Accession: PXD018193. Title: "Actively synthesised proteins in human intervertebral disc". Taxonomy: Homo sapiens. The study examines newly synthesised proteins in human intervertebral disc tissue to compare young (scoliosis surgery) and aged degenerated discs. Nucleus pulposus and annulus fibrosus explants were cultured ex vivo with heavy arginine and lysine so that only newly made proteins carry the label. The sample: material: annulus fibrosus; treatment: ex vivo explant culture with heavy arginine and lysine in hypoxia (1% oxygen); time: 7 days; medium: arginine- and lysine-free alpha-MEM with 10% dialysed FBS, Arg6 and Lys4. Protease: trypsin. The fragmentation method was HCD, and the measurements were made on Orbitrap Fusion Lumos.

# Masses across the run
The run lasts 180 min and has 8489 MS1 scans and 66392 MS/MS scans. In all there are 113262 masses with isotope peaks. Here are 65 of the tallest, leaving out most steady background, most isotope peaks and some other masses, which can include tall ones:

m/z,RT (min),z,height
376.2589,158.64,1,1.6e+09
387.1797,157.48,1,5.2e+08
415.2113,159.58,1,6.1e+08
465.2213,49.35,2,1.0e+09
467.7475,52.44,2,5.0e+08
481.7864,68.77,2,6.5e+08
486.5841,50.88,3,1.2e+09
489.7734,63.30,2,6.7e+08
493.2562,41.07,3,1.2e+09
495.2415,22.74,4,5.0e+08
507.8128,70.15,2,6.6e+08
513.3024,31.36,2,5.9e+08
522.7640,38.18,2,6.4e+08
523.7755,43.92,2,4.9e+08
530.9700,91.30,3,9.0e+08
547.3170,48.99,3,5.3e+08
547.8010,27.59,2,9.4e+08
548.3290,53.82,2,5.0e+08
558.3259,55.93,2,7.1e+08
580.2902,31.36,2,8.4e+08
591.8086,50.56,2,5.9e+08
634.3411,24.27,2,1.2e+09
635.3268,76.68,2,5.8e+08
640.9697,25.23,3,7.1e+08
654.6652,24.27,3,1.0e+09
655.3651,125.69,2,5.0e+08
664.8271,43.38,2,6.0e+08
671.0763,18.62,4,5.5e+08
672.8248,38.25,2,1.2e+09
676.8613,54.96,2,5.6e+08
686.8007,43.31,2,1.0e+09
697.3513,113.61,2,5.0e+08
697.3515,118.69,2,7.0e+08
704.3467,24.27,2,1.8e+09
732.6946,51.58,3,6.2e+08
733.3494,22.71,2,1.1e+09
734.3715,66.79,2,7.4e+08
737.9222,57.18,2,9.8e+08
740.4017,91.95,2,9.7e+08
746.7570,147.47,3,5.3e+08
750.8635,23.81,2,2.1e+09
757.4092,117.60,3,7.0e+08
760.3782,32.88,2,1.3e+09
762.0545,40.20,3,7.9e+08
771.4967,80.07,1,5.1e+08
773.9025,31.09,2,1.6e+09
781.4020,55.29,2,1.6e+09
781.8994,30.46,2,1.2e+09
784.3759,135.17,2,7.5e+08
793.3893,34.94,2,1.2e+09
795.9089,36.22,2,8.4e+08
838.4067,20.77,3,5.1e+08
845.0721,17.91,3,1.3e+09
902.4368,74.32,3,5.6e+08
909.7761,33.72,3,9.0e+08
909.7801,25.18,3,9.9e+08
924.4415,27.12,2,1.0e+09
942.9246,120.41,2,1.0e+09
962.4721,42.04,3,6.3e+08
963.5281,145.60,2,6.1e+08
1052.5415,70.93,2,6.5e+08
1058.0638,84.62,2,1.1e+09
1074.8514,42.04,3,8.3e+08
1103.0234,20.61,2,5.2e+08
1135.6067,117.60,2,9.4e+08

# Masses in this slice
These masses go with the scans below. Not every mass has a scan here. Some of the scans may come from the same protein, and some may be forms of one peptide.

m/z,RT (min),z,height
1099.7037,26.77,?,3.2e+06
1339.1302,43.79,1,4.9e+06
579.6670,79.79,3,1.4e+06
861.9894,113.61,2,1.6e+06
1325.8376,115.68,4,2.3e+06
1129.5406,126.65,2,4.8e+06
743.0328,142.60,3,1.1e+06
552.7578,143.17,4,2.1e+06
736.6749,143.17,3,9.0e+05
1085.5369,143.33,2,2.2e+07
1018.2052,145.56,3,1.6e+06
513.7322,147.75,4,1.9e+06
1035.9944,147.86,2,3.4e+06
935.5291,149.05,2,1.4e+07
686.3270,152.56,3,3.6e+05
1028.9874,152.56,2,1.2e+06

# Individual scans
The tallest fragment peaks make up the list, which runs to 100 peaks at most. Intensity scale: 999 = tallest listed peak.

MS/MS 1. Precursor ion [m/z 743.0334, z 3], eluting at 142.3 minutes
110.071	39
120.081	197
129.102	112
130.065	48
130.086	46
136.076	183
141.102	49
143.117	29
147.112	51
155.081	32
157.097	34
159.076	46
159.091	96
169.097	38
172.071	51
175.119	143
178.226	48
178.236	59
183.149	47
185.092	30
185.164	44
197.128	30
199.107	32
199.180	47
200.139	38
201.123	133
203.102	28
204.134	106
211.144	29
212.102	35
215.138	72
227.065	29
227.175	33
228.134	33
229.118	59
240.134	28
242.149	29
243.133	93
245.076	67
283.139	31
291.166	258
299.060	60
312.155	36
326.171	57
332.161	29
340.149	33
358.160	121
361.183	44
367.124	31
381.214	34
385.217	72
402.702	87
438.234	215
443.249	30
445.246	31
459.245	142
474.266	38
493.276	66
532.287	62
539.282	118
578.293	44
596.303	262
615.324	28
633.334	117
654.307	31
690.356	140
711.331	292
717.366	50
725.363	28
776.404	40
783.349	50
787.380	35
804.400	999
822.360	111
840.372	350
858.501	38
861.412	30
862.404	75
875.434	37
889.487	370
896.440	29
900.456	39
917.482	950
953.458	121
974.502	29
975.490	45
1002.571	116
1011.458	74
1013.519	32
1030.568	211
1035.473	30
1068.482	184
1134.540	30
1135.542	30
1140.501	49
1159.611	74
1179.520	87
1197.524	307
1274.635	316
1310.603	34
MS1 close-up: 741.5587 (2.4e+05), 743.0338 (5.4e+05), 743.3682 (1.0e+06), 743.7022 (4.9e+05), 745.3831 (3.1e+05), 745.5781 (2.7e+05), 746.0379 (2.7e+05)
Candidate sequences: none found

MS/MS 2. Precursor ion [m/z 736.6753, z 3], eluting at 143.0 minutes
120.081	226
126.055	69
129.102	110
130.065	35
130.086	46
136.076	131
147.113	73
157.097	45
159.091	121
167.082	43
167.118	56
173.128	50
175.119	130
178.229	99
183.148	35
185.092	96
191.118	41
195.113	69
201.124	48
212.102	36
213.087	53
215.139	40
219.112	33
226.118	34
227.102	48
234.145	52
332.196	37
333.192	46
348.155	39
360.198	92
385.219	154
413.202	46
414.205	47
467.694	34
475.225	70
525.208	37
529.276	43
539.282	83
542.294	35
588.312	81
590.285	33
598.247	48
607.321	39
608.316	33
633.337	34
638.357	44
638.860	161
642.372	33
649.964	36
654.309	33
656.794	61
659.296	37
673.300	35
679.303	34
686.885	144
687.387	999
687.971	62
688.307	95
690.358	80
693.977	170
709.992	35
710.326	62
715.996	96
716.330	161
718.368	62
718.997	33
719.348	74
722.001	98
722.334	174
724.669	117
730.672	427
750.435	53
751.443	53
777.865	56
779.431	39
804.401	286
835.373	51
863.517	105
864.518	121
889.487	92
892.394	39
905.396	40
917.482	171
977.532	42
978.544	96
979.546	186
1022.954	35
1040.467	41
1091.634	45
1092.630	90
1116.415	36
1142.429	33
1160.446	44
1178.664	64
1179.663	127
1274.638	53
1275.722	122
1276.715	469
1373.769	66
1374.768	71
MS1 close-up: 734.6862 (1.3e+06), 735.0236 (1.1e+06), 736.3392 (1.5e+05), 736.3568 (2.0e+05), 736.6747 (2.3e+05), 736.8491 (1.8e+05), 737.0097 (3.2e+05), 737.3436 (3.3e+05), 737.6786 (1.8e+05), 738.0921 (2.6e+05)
Candidate sequences: {"RLDFTGNLIEDIEDGTFSK with a calcium ion in place of two protons (+37.947 Da) (unlocalised)": "90%"}
Assigned peaks: 120.08 immonium F; 129.10 y1-H2O; 130.09 y1-NH3; 147.11 y1; 234.15 y2; 385.22 b3; 525.21 y9++; 539.28 y5; 633.34 b5; 654.31 y6; 656.79 b11++; 690.36 b6; 730.67 p-H2O+++; 777.87 b13++; 804.40 b7; 835.37 b14++; 889.49 a8; 905.40 b16-H2O++; 917.48 b8; 1160.45 y10-H2O

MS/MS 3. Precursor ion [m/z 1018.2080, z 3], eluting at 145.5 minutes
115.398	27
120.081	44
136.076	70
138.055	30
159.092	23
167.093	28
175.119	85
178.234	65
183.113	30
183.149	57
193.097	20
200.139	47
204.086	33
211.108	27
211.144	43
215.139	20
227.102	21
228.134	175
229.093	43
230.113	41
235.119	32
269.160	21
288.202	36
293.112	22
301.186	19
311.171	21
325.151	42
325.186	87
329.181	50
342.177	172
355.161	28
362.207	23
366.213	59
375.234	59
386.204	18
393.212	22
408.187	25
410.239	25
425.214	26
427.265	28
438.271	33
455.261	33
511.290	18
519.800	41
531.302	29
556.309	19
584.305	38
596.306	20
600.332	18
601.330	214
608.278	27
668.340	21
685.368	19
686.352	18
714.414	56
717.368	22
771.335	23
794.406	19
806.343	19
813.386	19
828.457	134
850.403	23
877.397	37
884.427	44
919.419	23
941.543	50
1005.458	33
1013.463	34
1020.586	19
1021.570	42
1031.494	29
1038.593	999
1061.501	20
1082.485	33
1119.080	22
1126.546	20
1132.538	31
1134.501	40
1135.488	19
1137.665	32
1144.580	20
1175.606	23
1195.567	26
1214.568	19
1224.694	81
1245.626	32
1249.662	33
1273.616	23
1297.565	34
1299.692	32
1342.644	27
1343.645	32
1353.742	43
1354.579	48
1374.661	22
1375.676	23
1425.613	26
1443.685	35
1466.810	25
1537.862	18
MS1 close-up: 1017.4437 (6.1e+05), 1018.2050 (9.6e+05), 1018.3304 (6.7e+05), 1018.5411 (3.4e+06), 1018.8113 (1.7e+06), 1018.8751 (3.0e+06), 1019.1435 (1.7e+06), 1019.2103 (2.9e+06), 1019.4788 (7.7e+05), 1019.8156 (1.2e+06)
Candidate sequences: {"LNNLTFLYLDH(cam)NALESVPLNLPESLR": "65%", "LNNLTFLYLD(cam)HNALESVPLNLPESLR": "10%", "none of these": "25%"}
The site of the modification is ambiguous.
Assigned peaks (top candidate): 120.08 immonium F; 136.08 immonium Y; 175.12 y1; 183.15 internal-PL-CO; 200.14 a2; 211.11 b2-NH3; 211.14 internal-PL; 215.14 internal-LT; 227.10 internal-PE; 228.13 b2; 229.09 internal-NN; 288.20 y2; 311.17 internal-NLT-H2O; 325.15 b3-NH3; 325.19 internal-PLN; 329.18 internal-NLT; 342.18 b3; 362.21 internal-LTF; 375.23 y3; 427.27 a4; 438.27 internal-PLNL; 455.26 b4; 511.29 y9-NH3++; 519.80 y9++; 556.31 b5; 584.31 y5-NH3; 601.33 y5; 685.37 b6-H2O; 686.35 b6-NH3; 714.41 y6; 828.46 y7; 941.54 y8; 1020.59 y9-H2O; 1021.57 y9-NH3; 1038.59 y9; 1119.08 y19++; 1137.67 y10; 1224.69 y11; 1299.69 y22++; 1353.74 y12; 1466.81 y13; 1537.86 y14

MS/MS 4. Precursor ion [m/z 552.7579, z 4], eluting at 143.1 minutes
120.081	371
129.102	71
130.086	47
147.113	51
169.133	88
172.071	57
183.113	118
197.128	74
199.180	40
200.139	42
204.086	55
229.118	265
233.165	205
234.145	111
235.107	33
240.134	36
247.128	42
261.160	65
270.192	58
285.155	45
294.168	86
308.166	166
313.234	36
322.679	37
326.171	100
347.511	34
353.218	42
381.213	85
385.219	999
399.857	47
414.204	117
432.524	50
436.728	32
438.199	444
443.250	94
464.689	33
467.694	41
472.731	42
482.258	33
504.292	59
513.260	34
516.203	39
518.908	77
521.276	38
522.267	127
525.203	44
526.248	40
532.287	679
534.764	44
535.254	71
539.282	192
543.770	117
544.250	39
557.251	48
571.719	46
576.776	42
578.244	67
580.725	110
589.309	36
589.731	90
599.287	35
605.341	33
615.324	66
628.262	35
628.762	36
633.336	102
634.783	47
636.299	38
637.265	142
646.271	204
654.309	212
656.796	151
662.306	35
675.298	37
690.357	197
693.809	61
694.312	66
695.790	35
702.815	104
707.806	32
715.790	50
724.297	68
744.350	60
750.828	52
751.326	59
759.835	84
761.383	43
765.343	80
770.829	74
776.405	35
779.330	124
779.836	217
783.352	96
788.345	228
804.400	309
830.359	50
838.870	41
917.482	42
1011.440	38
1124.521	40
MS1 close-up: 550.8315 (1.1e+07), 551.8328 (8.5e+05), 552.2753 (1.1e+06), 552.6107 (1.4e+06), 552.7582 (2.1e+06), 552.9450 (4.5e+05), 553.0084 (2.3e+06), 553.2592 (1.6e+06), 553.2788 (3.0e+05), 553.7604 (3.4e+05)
Same neutral mass as scan 2, in a different charge state and at about the same time. Recurring here: that scan's b7, b8, b11++, y1, y2, y5, y6 and y9++.
Candidate sequences: {"RLDFTGNLIEDIEDGTFSK plus a calcium ion in place of two protons (+37.947 Da), site not determined": "90%"}
Assigned peaks: 120.08 immonium F; 129.10 y1-H2O; 130.09 y1-NH3; 147.11 y1; 172.07 internal-GN; 229.12 internal-LD; 234.15 y2; 235.11 internal-FS; 270.19 b2; 285.16 internal-GNL; 308.17 b5-H2O++; 381.21 y3; 385.22 b3; 482.26 y4; 504.29 a4; 516.20 y9-H2O++; 521.28 y5-H2O; 525.20 y9++; 532.29 b4; 539.28 y5; 580.73 y10-H2O++; 589.73 y10++; 605.34 a5; 615.32 b5-H2O; 633.34 b5; 636.30 y6-H2O; 637.27 y11-H2O++; 646.27 y11++; 654.31 y6; 656.80 b11++; 690.36 b6; 693.81 y12-H2O++; 694.31 y12-H2O++ iso1; 702.82 y12++; 750.83 y13-H2O++; 751.33 y13-NH3++; 759.84 y13++; 765.34 y7-H2O; 776.41 a7; 779.84 y14-NH3++; 783.35 y7; 788.35 y14++; 804.40 b7; 830.36 y15-NH3++; 838.87 y15++; 917.48 b8

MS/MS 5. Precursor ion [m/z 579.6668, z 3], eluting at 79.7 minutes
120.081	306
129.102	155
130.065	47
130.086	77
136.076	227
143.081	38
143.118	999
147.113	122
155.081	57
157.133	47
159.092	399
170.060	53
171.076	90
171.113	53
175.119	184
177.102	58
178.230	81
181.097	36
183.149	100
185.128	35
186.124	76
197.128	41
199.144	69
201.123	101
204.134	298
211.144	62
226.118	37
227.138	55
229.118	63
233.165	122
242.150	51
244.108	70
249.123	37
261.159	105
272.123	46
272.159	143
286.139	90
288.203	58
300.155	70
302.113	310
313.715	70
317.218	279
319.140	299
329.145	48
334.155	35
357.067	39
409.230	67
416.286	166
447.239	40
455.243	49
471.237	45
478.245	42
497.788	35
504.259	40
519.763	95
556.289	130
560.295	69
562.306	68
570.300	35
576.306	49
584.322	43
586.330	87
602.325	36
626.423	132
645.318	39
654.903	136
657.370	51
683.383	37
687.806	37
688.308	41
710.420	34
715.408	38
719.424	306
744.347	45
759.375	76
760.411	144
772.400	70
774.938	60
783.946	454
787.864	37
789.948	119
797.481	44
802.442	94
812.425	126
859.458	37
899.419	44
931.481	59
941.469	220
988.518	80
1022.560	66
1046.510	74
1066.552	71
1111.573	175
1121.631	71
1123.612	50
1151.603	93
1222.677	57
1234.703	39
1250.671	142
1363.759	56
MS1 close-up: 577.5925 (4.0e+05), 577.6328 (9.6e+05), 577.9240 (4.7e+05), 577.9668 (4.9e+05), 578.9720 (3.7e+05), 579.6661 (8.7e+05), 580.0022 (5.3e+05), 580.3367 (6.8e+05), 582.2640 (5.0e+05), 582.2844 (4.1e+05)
Candidate sequences: {"(cam)-IEEIRLEGNPIVLGK": "85%", "none of these": "15%"}
Assigned peaks: 129.10 y1-H2O; 130.09 y1-NH3; 143.12 a1; 147.11 y1; 171.11 b1; 186.12 y2-H2O; 204.13 y2; 272.16 a2; 300.16 b2; 313.72 y6++; 317.22 y3; 416.29 y4; 556.29 b9++; 626.42 y6; 654.90 y12++; 710.42 y13-H2O++; 719.42 y13++; 774.94 y14-H2O++; 783.95 y14++; 797.48 y8; 1111.57 b9

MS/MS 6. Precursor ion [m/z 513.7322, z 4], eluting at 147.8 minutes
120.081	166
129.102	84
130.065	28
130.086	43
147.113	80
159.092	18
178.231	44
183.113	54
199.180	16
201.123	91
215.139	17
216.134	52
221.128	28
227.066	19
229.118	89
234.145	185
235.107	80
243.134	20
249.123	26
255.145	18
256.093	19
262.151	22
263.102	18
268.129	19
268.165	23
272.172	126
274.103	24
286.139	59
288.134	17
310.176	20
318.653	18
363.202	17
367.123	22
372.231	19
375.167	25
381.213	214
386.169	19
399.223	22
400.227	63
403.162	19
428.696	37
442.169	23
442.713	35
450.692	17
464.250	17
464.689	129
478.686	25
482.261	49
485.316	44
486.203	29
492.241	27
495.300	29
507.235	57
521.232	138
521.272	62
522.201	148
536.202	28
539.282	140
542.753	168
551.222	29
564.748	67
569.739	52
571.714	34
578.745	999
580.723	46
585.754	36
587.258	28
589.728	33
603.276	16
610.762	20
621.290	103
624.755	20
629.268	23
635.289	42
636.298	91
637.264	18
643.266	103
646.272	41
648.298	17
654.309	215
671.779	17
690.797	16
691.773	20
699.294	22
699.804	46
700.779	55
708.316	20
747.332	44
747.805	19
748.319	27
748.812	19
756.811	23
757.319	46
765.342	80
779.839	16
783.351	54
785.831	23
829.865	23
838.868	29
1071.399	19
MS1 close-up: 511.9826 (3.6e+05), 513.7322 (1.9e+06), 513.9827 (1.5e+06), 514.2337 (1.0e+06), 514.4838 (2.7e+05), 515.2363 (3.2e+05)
Relative to scan 4, the neutral mass is about 156.10 Da lighter. Recurring here: that scan's y3, y4, y5, y6, y7, y10++, y11++ and y15++. Shifted by that mass: that scan's b3 to 229.12 (b2 here), b7 to 648.30 (b6 here).
Candidate sequences: {"LDFTGNLIEDIEDGTFSK and a calcium ion in place of two protons (+37.947 Da), position not fixed by the fragments": "90%"}
Assigned peaks: 120.08 immonium F; 129.10 y1-H2O; 130.09 y1-NH3; 147.11 y1; 201.12 a2; 216.13 y2-H2O; 229.12 b2; 234.15 y2; 256.09 internal-DGT-H2O; 274.10 internal-DGT; 318.65 y6-H2O++; 363.20 y3-H2O; 381.21 y3; 464.25 y4-H2O; 482.26 y4; 521.27 y5-H2O; 539.28 y5; 580.72 y10-H2O++; 589.73 y10++; 636.30 y6-H2O; 637.26 y11-H2O++; 646.27 y11++; 648.30 b6; 654.31 y6; 765.34 y7-H2O; 779.84 y14-NH3++; 783.35 y7; 829.87 y15-H2O++; 838.87 y15++

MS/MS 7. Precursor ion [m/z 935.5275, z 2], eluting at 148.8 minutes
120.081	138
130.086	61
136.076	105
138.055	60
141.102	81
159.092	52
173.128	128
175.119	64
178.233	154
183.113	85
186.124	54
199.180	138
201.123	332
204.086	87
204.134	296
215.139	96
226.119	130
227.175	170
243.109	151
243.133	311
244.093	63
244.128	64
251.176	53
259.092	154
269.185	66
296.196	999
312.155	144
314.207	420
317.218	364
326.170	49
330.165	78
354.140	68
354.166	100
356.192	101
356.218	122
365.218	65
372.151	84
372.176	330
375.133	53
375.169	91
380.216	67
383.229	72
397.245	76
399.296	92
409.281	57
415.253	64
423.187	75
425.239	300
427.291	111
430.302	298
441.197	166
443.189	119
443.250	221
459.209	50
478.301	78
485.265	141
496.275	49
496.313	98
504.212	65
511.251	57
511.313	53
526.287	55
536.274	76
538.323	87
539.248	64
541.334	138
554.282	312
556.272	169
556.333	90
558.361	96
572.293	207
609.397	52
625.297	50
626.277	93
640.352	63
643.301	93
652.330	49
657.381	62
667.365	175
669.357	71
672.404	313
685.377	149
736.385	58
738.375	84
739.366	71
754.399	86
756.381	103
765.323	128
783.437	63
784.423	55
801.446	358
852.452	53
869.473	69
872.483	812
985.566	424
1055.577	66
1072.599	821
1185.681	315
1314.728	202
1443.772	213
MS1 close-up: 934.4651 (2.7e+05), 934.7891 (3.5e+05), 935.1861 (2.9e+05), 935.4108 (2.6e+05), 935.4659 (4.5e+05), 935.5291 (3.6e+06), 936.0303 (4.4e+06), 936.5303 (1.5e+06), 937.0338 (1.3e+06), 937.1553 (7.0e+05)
Candidate sequences: unknown

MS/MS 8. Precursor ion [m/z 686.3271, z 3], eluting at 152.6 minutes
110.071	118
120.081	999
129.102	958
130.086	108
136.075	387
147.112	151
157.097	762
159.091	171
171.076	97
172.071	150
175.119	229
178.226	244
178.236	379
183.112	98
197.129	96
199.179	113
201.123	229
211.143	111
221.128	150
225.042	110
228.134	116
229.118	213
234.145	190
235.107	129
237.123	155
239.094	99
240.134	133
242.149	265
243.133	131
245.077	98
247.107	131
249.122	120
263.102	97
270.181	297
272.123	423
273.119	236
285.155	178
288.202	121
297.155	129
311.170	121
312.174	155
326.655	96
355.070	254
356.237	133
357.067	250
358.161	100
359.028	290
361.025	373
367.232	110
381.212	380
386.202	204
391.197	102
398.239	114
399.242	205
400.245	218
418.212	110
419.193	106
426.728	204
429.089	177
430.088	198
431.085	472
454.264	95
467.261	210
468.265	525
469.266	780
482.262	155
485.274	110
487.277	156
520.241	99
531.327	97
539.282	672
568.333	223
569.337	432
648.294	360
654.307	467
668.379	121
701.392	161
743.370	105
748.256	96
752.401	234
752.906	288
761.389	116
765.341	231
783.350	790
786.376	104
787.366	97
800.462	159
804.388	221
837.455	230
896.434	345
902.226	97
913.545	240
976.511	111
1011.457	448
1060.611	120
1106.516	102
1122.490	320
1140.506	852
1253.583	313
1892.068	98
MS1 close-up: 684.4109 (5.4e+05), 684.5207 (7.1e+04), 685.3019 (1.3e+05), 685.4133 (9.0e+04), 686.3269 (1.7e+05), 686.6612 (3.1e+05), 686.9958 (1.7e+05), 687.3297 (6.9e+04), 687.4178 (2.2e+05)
Against scan 6, this peptide measures about 5.06 Da heavier. The peaks in common include scan 6's y1, y2, y3, y4, y5, y6 and y7.
Candidate sequences: {"(carb)-LDFTGNLIEDIEDGTFSK": "85%", "none of these": "15%"}
Assigned peaks: 120.08 immonium F; 129.10 a1; 130.09 y1-NH3; 147.11 y1; 157.10 b1; 234.15 y2; 272.12 b2; 273.12 internal-TGN; 285.16 internal-GNL; 358.16 internal-IED; 381.21 y3; 386.20 internal-TGNL; 391.20 a3; 398.24 internal-GNLI; 419.19 b3; 482.26 y4; 520.24 b4; 539.28 y5; 654.31 y6; 765.34 y7-H2O; 783.35 y7; 786.38 b7-H2O; 787.37 b7-NH3; 804.39 b7; 896.43 y8; 1011.46 y9; 1122.49 y10-H2O; 1140.51 y10; 1253.58 y11

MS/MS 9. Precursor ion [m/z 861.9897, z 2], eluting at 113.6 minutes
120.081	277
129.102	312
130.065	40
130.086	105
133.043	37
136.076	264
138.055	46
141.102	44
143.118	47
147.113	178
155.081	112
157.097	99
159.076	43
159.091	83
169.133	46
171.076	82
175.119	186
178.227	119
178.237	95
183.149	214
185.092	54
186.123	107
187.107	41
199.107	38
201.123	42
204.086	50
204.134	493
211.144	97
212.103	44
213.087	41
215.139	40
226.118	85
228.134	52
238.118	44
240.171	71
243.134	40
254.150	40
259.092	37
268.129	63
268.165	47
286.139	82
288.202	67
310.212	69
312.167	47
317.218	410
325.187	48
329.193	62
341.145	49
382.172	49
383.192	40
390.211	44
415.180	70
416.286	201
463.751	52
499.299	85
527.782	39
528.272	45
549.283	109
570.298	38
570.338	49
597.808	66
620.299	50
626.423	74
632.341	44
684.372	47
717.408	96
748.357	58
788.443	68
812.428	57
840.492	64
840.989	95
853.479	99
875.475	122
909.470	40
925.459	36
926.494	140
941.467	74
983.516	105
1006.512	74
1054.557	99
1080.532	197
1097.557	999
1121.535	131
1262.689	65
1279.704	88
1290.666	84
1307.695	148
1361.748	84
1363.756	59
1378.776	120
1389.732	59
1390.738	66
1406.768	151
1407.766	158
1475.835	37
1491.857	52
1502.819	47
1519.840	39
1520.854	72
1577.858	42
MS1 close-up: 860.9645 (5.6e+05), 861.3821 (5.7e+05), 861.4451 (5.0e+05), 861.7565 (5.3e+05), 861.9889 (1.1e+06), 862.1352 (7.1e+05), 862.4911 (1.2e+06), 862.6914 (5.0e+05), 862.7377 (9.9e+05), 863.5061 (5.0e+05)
Compared with scan 5, the neutral mass is about 14.01 Da lighter. The peaks in common include that scan's y1, y2, y3, y4 and y6. Moved by the same mass, divided by the ion's charge: scan 5's b1 to 157.10, b2 to 286.14, b9 to 1097.56, b9++ to 549.28.
Candidate sequences: {"(carb)-IEEIRLEGNPIVLGK": "80%", "none of these": "20%"}
Assigned peaks: 129.10 a1; 130.09 y1-NH3; 147.11 y1; 157.10 b1; 183.15 internal-PI-CO; 186.12 y2-H2O; 187.11 y2-NH3; 204.13 y2; 211.14 internal-PI; 212.10 internal-NP; 215.14 internal-EI-CO; 243.13 internal-EI; 259.09 internal-EE; 268.13 b2-H2O; 286.14 b2; 310.21 internal-PIV; 317.22 y3; 325.19 internal-NPI; 415.18 b3; 416.29 y4; 463.75 b7++; 549.28 b9++; 597.81 b10++; 626.42 y6; 684.37 b5; 853.48 p-NH3++; 909.47 b7-NH3; 926.49 b7; 983.52 b8; 1080.53 b9-NH3; 1097.56 b9; 1279.70 a11; 1290.67 b11-NH3; 1307.70 b11; 1378.78 a12; 1389.73 b12-NH3; 1390.74 b12-NH3 iso1; 1406.77 b12; 1407.77 b12 iso1; 1491.86 a13; 1502.82 b13-NH3; 1519.84 b13; 1520.85 b13 iso1

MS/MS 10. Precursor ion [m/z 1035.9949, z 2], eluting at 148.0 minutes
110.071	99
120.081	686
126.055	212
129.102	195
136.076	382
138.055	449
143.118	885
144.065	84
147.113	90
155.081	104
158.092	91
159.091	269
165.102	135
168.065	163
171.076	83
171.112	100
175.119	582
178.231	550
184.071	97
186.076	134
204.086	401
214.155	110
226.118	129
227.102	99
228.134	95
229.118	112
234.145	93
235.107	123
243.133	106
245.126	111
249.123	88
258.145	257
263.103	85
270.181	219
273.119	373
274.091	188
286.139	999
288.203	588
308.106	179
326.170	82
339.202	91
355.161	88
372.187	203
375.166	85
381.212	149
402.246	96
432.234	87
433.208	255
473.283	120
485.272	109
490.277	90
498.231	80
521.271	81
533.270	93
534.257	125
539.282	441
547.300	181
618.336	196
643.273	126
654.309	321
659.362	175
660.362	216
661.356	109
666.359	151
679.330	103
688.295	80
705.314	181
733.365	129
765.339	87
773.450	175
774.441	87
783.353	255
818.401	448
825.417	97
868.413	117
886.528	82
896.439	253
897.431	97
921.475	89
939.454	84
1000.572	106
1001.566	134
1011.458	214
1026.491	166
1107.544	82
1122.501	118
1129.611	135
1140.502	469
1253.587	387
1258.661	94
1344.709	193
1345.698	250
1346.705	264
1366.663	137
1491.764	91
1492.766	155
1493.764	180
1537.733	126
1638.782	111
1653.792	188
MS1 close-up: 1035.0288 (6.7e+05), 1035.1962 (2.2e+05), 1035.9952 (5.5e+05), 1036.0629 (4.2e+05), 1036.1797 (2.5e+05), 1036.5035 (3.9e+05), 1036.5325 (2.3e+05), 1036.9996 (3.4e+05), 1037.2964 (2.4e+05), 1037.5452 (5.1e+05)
Against scan 8, this peptide measures about 14.02 Da heavier. Recurring here: scan 8's y3, y5, y6, y7, y8, y9, y10 and y11. Shifted by that mass: that scan's b1 to 171.11, b2 to 286.14, b3 to 433.21, b4 to 534.26, b7 to 818.40.
Candidate sequences: {"(cam)-LDFTGNLIEDIEDGTFSK": "85%", "none of these": "15%"}
Assigned peaks: 120.08 immonium F; 129.10 y1-H2O; 143.12 a1; 147.11 y1; 171.11 b1; 234.15 y2; 258.15 a2; 273.12 internal-TGN; 286.14 b2; 381.21 y3; 433.21 b3; 521.27 y5-H2O; 534.26 b4; 539.28 y5; 654.31 y6; 688.30 b6-NH3; 705.31 b6; 765.34 y7-H2O; 783.35 y7; 818.40 b7; 896.44 y8; 1011.46 y9; 1122.50 y10-H2O; 1140.50 y10; 1253.59 y11; 1366.66 y12; 1537.73 y14; 1638.78 y15

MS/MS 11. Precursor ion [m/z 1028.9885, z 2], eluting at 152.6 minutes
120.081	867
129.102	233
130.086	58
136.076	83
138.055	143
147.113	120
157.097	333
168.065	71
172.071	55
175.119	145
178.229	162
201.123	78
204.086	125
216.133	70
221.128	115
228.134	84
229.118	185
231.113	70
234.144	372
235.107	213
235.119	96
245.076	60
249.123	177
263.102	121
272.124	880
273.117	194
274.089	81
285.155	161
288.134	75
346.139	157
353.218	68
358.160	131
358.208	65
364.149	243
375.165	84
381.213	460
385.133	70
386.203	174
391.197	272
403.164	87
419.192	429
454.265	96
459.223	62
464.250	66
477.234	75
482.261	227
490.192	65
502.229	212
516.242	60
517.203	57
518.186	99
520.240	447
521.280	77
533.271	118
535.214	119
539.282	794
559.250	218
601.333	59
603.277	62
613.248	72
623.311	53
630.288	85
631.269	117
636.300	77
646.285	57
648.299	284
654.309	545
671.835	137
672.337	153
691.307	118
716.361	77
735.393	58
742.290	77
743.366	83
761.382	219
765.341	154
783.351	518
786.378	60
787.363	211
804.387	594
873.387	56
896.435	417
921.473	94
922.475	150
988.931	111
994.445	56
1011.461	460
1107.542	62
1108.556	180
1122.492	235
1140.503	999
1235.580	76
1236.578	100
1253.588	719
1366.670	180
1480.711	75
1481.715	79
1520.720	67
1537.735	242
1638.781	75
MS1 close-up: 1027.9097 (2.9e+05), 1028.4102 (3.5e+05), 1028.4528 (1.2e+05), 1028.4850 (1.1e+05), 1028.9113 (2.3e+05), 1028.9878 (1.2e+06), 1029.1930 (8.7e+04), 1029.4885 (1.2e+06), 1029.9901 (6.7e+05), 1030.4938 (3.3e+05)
The same neutral mass as scan 8, in a different charge state and at about the same time. The peaks in common include scan 8's y4, y5, y6, y7, y8, y9, y10 and y11.
Candidate sequences: {"(carb)-LDFTGNLIEDIEDGTFSK": "85%", "none of these": "15%"}
Assigned peaks: 120.08 immonium F; 129.10 a1; 130.09 y1-NH3; 147.11 y1; 157.10 b1; 172.07 internal-GN; 201.12 internal-DI-CO; 216.13 y2-H2O; 221.13 internal-FT-CO; 228.13 internal-NL; 229.12 internal-DI; 231.11 internal-FT-H2O; 234.14 y2; 235.11 internal-FS; 245.08 internal-ED; 249.12 internal-FT; 263.10 internal-DF; 272.12 b2; 273.12 internal-TGN; 285.16 internal-GNL; 346.14 internal-DFT-H2O; 358.16 internal-IED; 364.15 internal-DFT; 381.21 y3; 386.20 internal-TGNL; 391.20 a3; 419.19 b3; 464.25 y4-H2O; 482.26 y4; 502.23 b4-H2O; 520.24 b4; 539.28 y5; 559.25 b5-H2O; 636.30 y6-H2O; 654.31 y6; 691.31 b6; 765.34 y7-H2O; 783.35 y7; 786.38 b7-H2O; 787.36 b7-NH3; 804.39 b7; 896.44 y8; 1011.46 y9; 1122.49 y10-H2O; 1140.50 y10; 1235.58 y11-H2O; 1236.58 y11-H2O iso1; 1253.59 y11; 1366.67 y12; 1480.71 y13; 1481.72 y13 iso1; 1520.72 y14-NH3; 1537.74 y14; 1638.78 y15

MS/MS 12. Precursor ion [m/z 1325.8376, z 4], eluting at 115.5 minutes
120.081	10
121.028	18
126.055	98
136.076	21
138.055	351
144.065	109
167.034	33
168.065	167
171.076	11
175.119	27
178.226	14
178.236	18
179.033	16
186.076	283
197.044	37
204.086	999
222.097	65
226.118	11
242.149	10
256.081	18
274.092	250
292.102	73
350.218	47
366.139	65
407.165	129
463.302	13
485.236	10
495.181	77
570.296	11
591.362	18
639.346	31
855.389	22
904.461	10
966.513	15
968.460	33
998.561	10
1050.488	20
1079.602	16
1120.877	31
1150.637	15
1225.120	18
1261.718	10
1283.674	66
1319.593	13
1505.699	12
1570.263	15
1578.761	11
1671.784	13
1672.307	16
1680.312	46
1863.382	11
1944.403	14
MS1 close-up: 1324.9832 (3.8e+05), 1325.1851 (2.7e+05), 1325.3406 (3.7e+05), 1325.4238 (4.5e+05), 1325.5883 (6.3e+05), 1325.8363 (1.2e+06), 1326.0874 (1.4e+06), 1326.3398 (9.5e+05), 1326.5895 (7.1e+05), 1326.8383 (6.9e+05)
Candidate sequences: {"VIHLQFNNIASITDDTFC(cam)KANDTSYIR carrying about 2143 Da of N-glycan of unsettled composition, taking the precursor as the M+1 isotope peak": "90%"}
Assigned peaks: 120.08 immonium F; 136.08 immonium Y; 138.06 HexNAc fragment oxonium; 144.07 HexNAc fragment oxonium; 168.07 HexNAc-2H2O oxonium; 175.12 y1; 186.08 HexNAc-H2O oxonium; 204.09 HexNAc oxonium; 242.15 internal-LQ; 350.22 b3; 366.14 HexHexNAc oxonium; 463.30 b4; 591.36 b5; 639.35 y5; 966.51 b8; 1079.60 b9; 1150.64 b10; 1578.76 Y0++; 1680.31 Y1++

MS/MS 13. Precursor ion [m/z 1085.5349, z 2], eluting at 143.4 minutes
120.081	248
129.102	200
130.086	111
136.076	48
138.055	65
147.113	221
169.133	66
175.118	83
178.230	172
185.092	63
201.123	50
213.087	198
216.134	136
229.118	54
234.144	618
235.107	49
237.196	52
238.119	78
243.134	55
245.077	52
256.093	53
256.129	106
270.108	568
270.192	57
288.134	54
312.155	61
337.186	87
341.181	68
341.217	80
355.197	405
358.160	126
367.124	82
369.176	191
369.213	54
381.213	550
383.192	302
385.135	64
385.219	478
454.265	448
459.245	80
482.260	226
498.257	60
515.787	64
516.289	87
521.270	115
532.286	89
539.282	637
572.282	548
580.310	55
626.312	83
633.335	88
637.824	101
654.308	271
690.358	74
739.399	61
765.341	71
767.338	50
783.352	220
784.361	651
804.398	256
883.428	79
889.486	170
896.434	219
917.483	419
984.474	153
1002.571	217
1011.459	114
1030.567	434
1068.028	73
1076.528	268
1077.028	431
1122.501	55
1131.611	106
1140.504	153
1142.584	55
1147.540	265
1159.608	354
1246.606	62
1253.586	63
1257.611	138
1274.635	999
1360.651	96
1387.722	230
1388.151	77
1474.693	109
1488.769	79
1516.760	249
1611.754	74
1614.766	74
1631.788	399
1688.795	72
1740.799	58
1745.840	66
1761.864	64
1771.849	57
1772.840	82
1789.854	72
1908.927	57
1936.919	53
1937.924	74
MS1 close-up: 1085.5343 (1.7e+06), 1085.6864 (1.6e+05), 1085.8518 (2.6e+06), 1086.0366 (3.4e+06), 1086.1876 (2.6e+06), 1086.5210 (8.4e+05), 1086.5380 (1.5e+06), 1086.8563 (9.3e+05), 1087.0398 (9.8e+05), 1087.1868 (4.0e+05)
Against scan 4, this peptide measures about 37.95 Da lighter. The peaks in common include scan 4's b8, y1, y2, y3, y4, y5, y6 and y7. Moved by the same mass, divided by the ion's charge: scan 4's b11++ to 637.82.
Candidate sequences: {"RLDFTGNLIEDIEDGTFSK": "99%"}
Assigned peaks: 120.08 immonium F; 129.10 y1-H2O; 130.09 y1-NH3; 147.11 y1; 201.12 internal-LD-CO; 216.13 y2-H2O; 229.12 internal-LD; 234.14 y2; 235.11 internal-FS; 243.13 internal-IE; 245.08 internal-ED; 270.19 b2; 341.22 internal-NLI; 358.16 internal-IED; 381.21 y3; 385.22 b3; 482.26 y4; 515.79 b9++; 521.27 y5-H2O; 532.29 b4; 539.28 y5; 580.31 b10++; 633.34 b5; 637.82 b11++; 654.31 y6; 690.36 b6; 765.34 y7-H2O; 783.35 y7; 804.40 b7; 889.49 a8; 896.43 y8; 917.48 b8; 1002.57 a9; 1011.46 y9; 1030.57 b9; 1076.53 p-H2O++; 1077.03 p-NH3++; 1122.50 y10-H2O; 1131.61 a10; 1140.50 y10; 1142.58 b10-NH3; 1159.61 b10; 1253.59 y11; 1257.61 b11-NH3; 1274.64 b11; 1387.72 b12; 1488.77 a13; 1516.76 b13; 1614.77 b14-NH3; 1631.79 b14; 1688.80 b15; 1761.86 a16; 1771.85 b16-H2O; 1772.84 b16-NH3; 1789.85 b16; 1908.93 a17; 1936.92 b17; 1937.92 b17 iso1
Probably mixed in: VPDGLPSALEQLYMEHNNVYTVPDSYFR (3+), giving 175.12 y1; 312.16 b3; 369.18 b4; 572.28 y4; 784.36 y6; 883.43 y7; 984.47 y8; 1147.54 y9; 1246.61 y10; 1360.65 y11; 1474.69 y12; 1611.75 y13; 1740.80 y14

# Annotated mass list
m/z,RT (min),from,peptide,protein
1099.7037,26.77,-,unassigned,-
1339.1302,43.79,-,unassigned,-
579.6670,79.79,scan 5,(cam)-IEEIRLEGNPIVLGK,OGN
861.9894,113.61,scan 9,(carb)-IEEIRLEGNPIVLGK (uncertain),"OGN, if the peptide is right"
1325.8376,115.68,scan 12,"VIHLQFNNIASITDDTFC(cam)KANDTSYIR, glycosylated (about 2143 Da of glycan, composition uncertain), taking the precursor as the M+1 isotope peak",OGN
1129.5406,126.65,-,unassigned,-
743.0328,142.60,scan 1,unassigned,-
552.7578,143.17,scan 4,RLDFTGNLIEDIEDGTFSK with a calcium ion in place of two protons (+37.947 Da) (unlocalised),OGN
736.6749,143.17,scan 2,"RLDFTGNLIEDIEDGTFSK and a calcium ion in place of two protons (+37.947 Da), position not fixed by the fragments",OGN
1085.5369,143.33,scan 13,RLDFTGNLIEDIEDGTFSK,OGN
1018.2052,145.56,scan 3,LNNLTFLYLDH(cam)NALESVPLNLPESLR (uncertain),"OGN, if the peptide is right"
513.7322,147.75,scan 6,LDFTGNLIEDIEDGTFSK with a calcium ion in place of two protons (+37.947 Da); the site is not settled,OGN
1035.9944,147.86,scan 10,(cam)-LDFTGNLIEDIEDGTFSK,OGN
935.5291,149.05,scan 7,unassigned,-
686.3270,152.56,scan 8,(carb)-LDFTGNLIEDIEDGTFSK,OGN
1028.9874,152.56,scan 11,(carb)-LDFTGNLIEDIEDGTFSK,OGN

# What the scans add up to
- Scans 2, 4, 5, 6, 8, 10, 11, 12 and 13: 4 peptides of Mimecan (OGN, P20774). These scans cover residues 147-165, 238-264 and 267-281 of its 298 residues. Scans 3 and 9 may belong here too.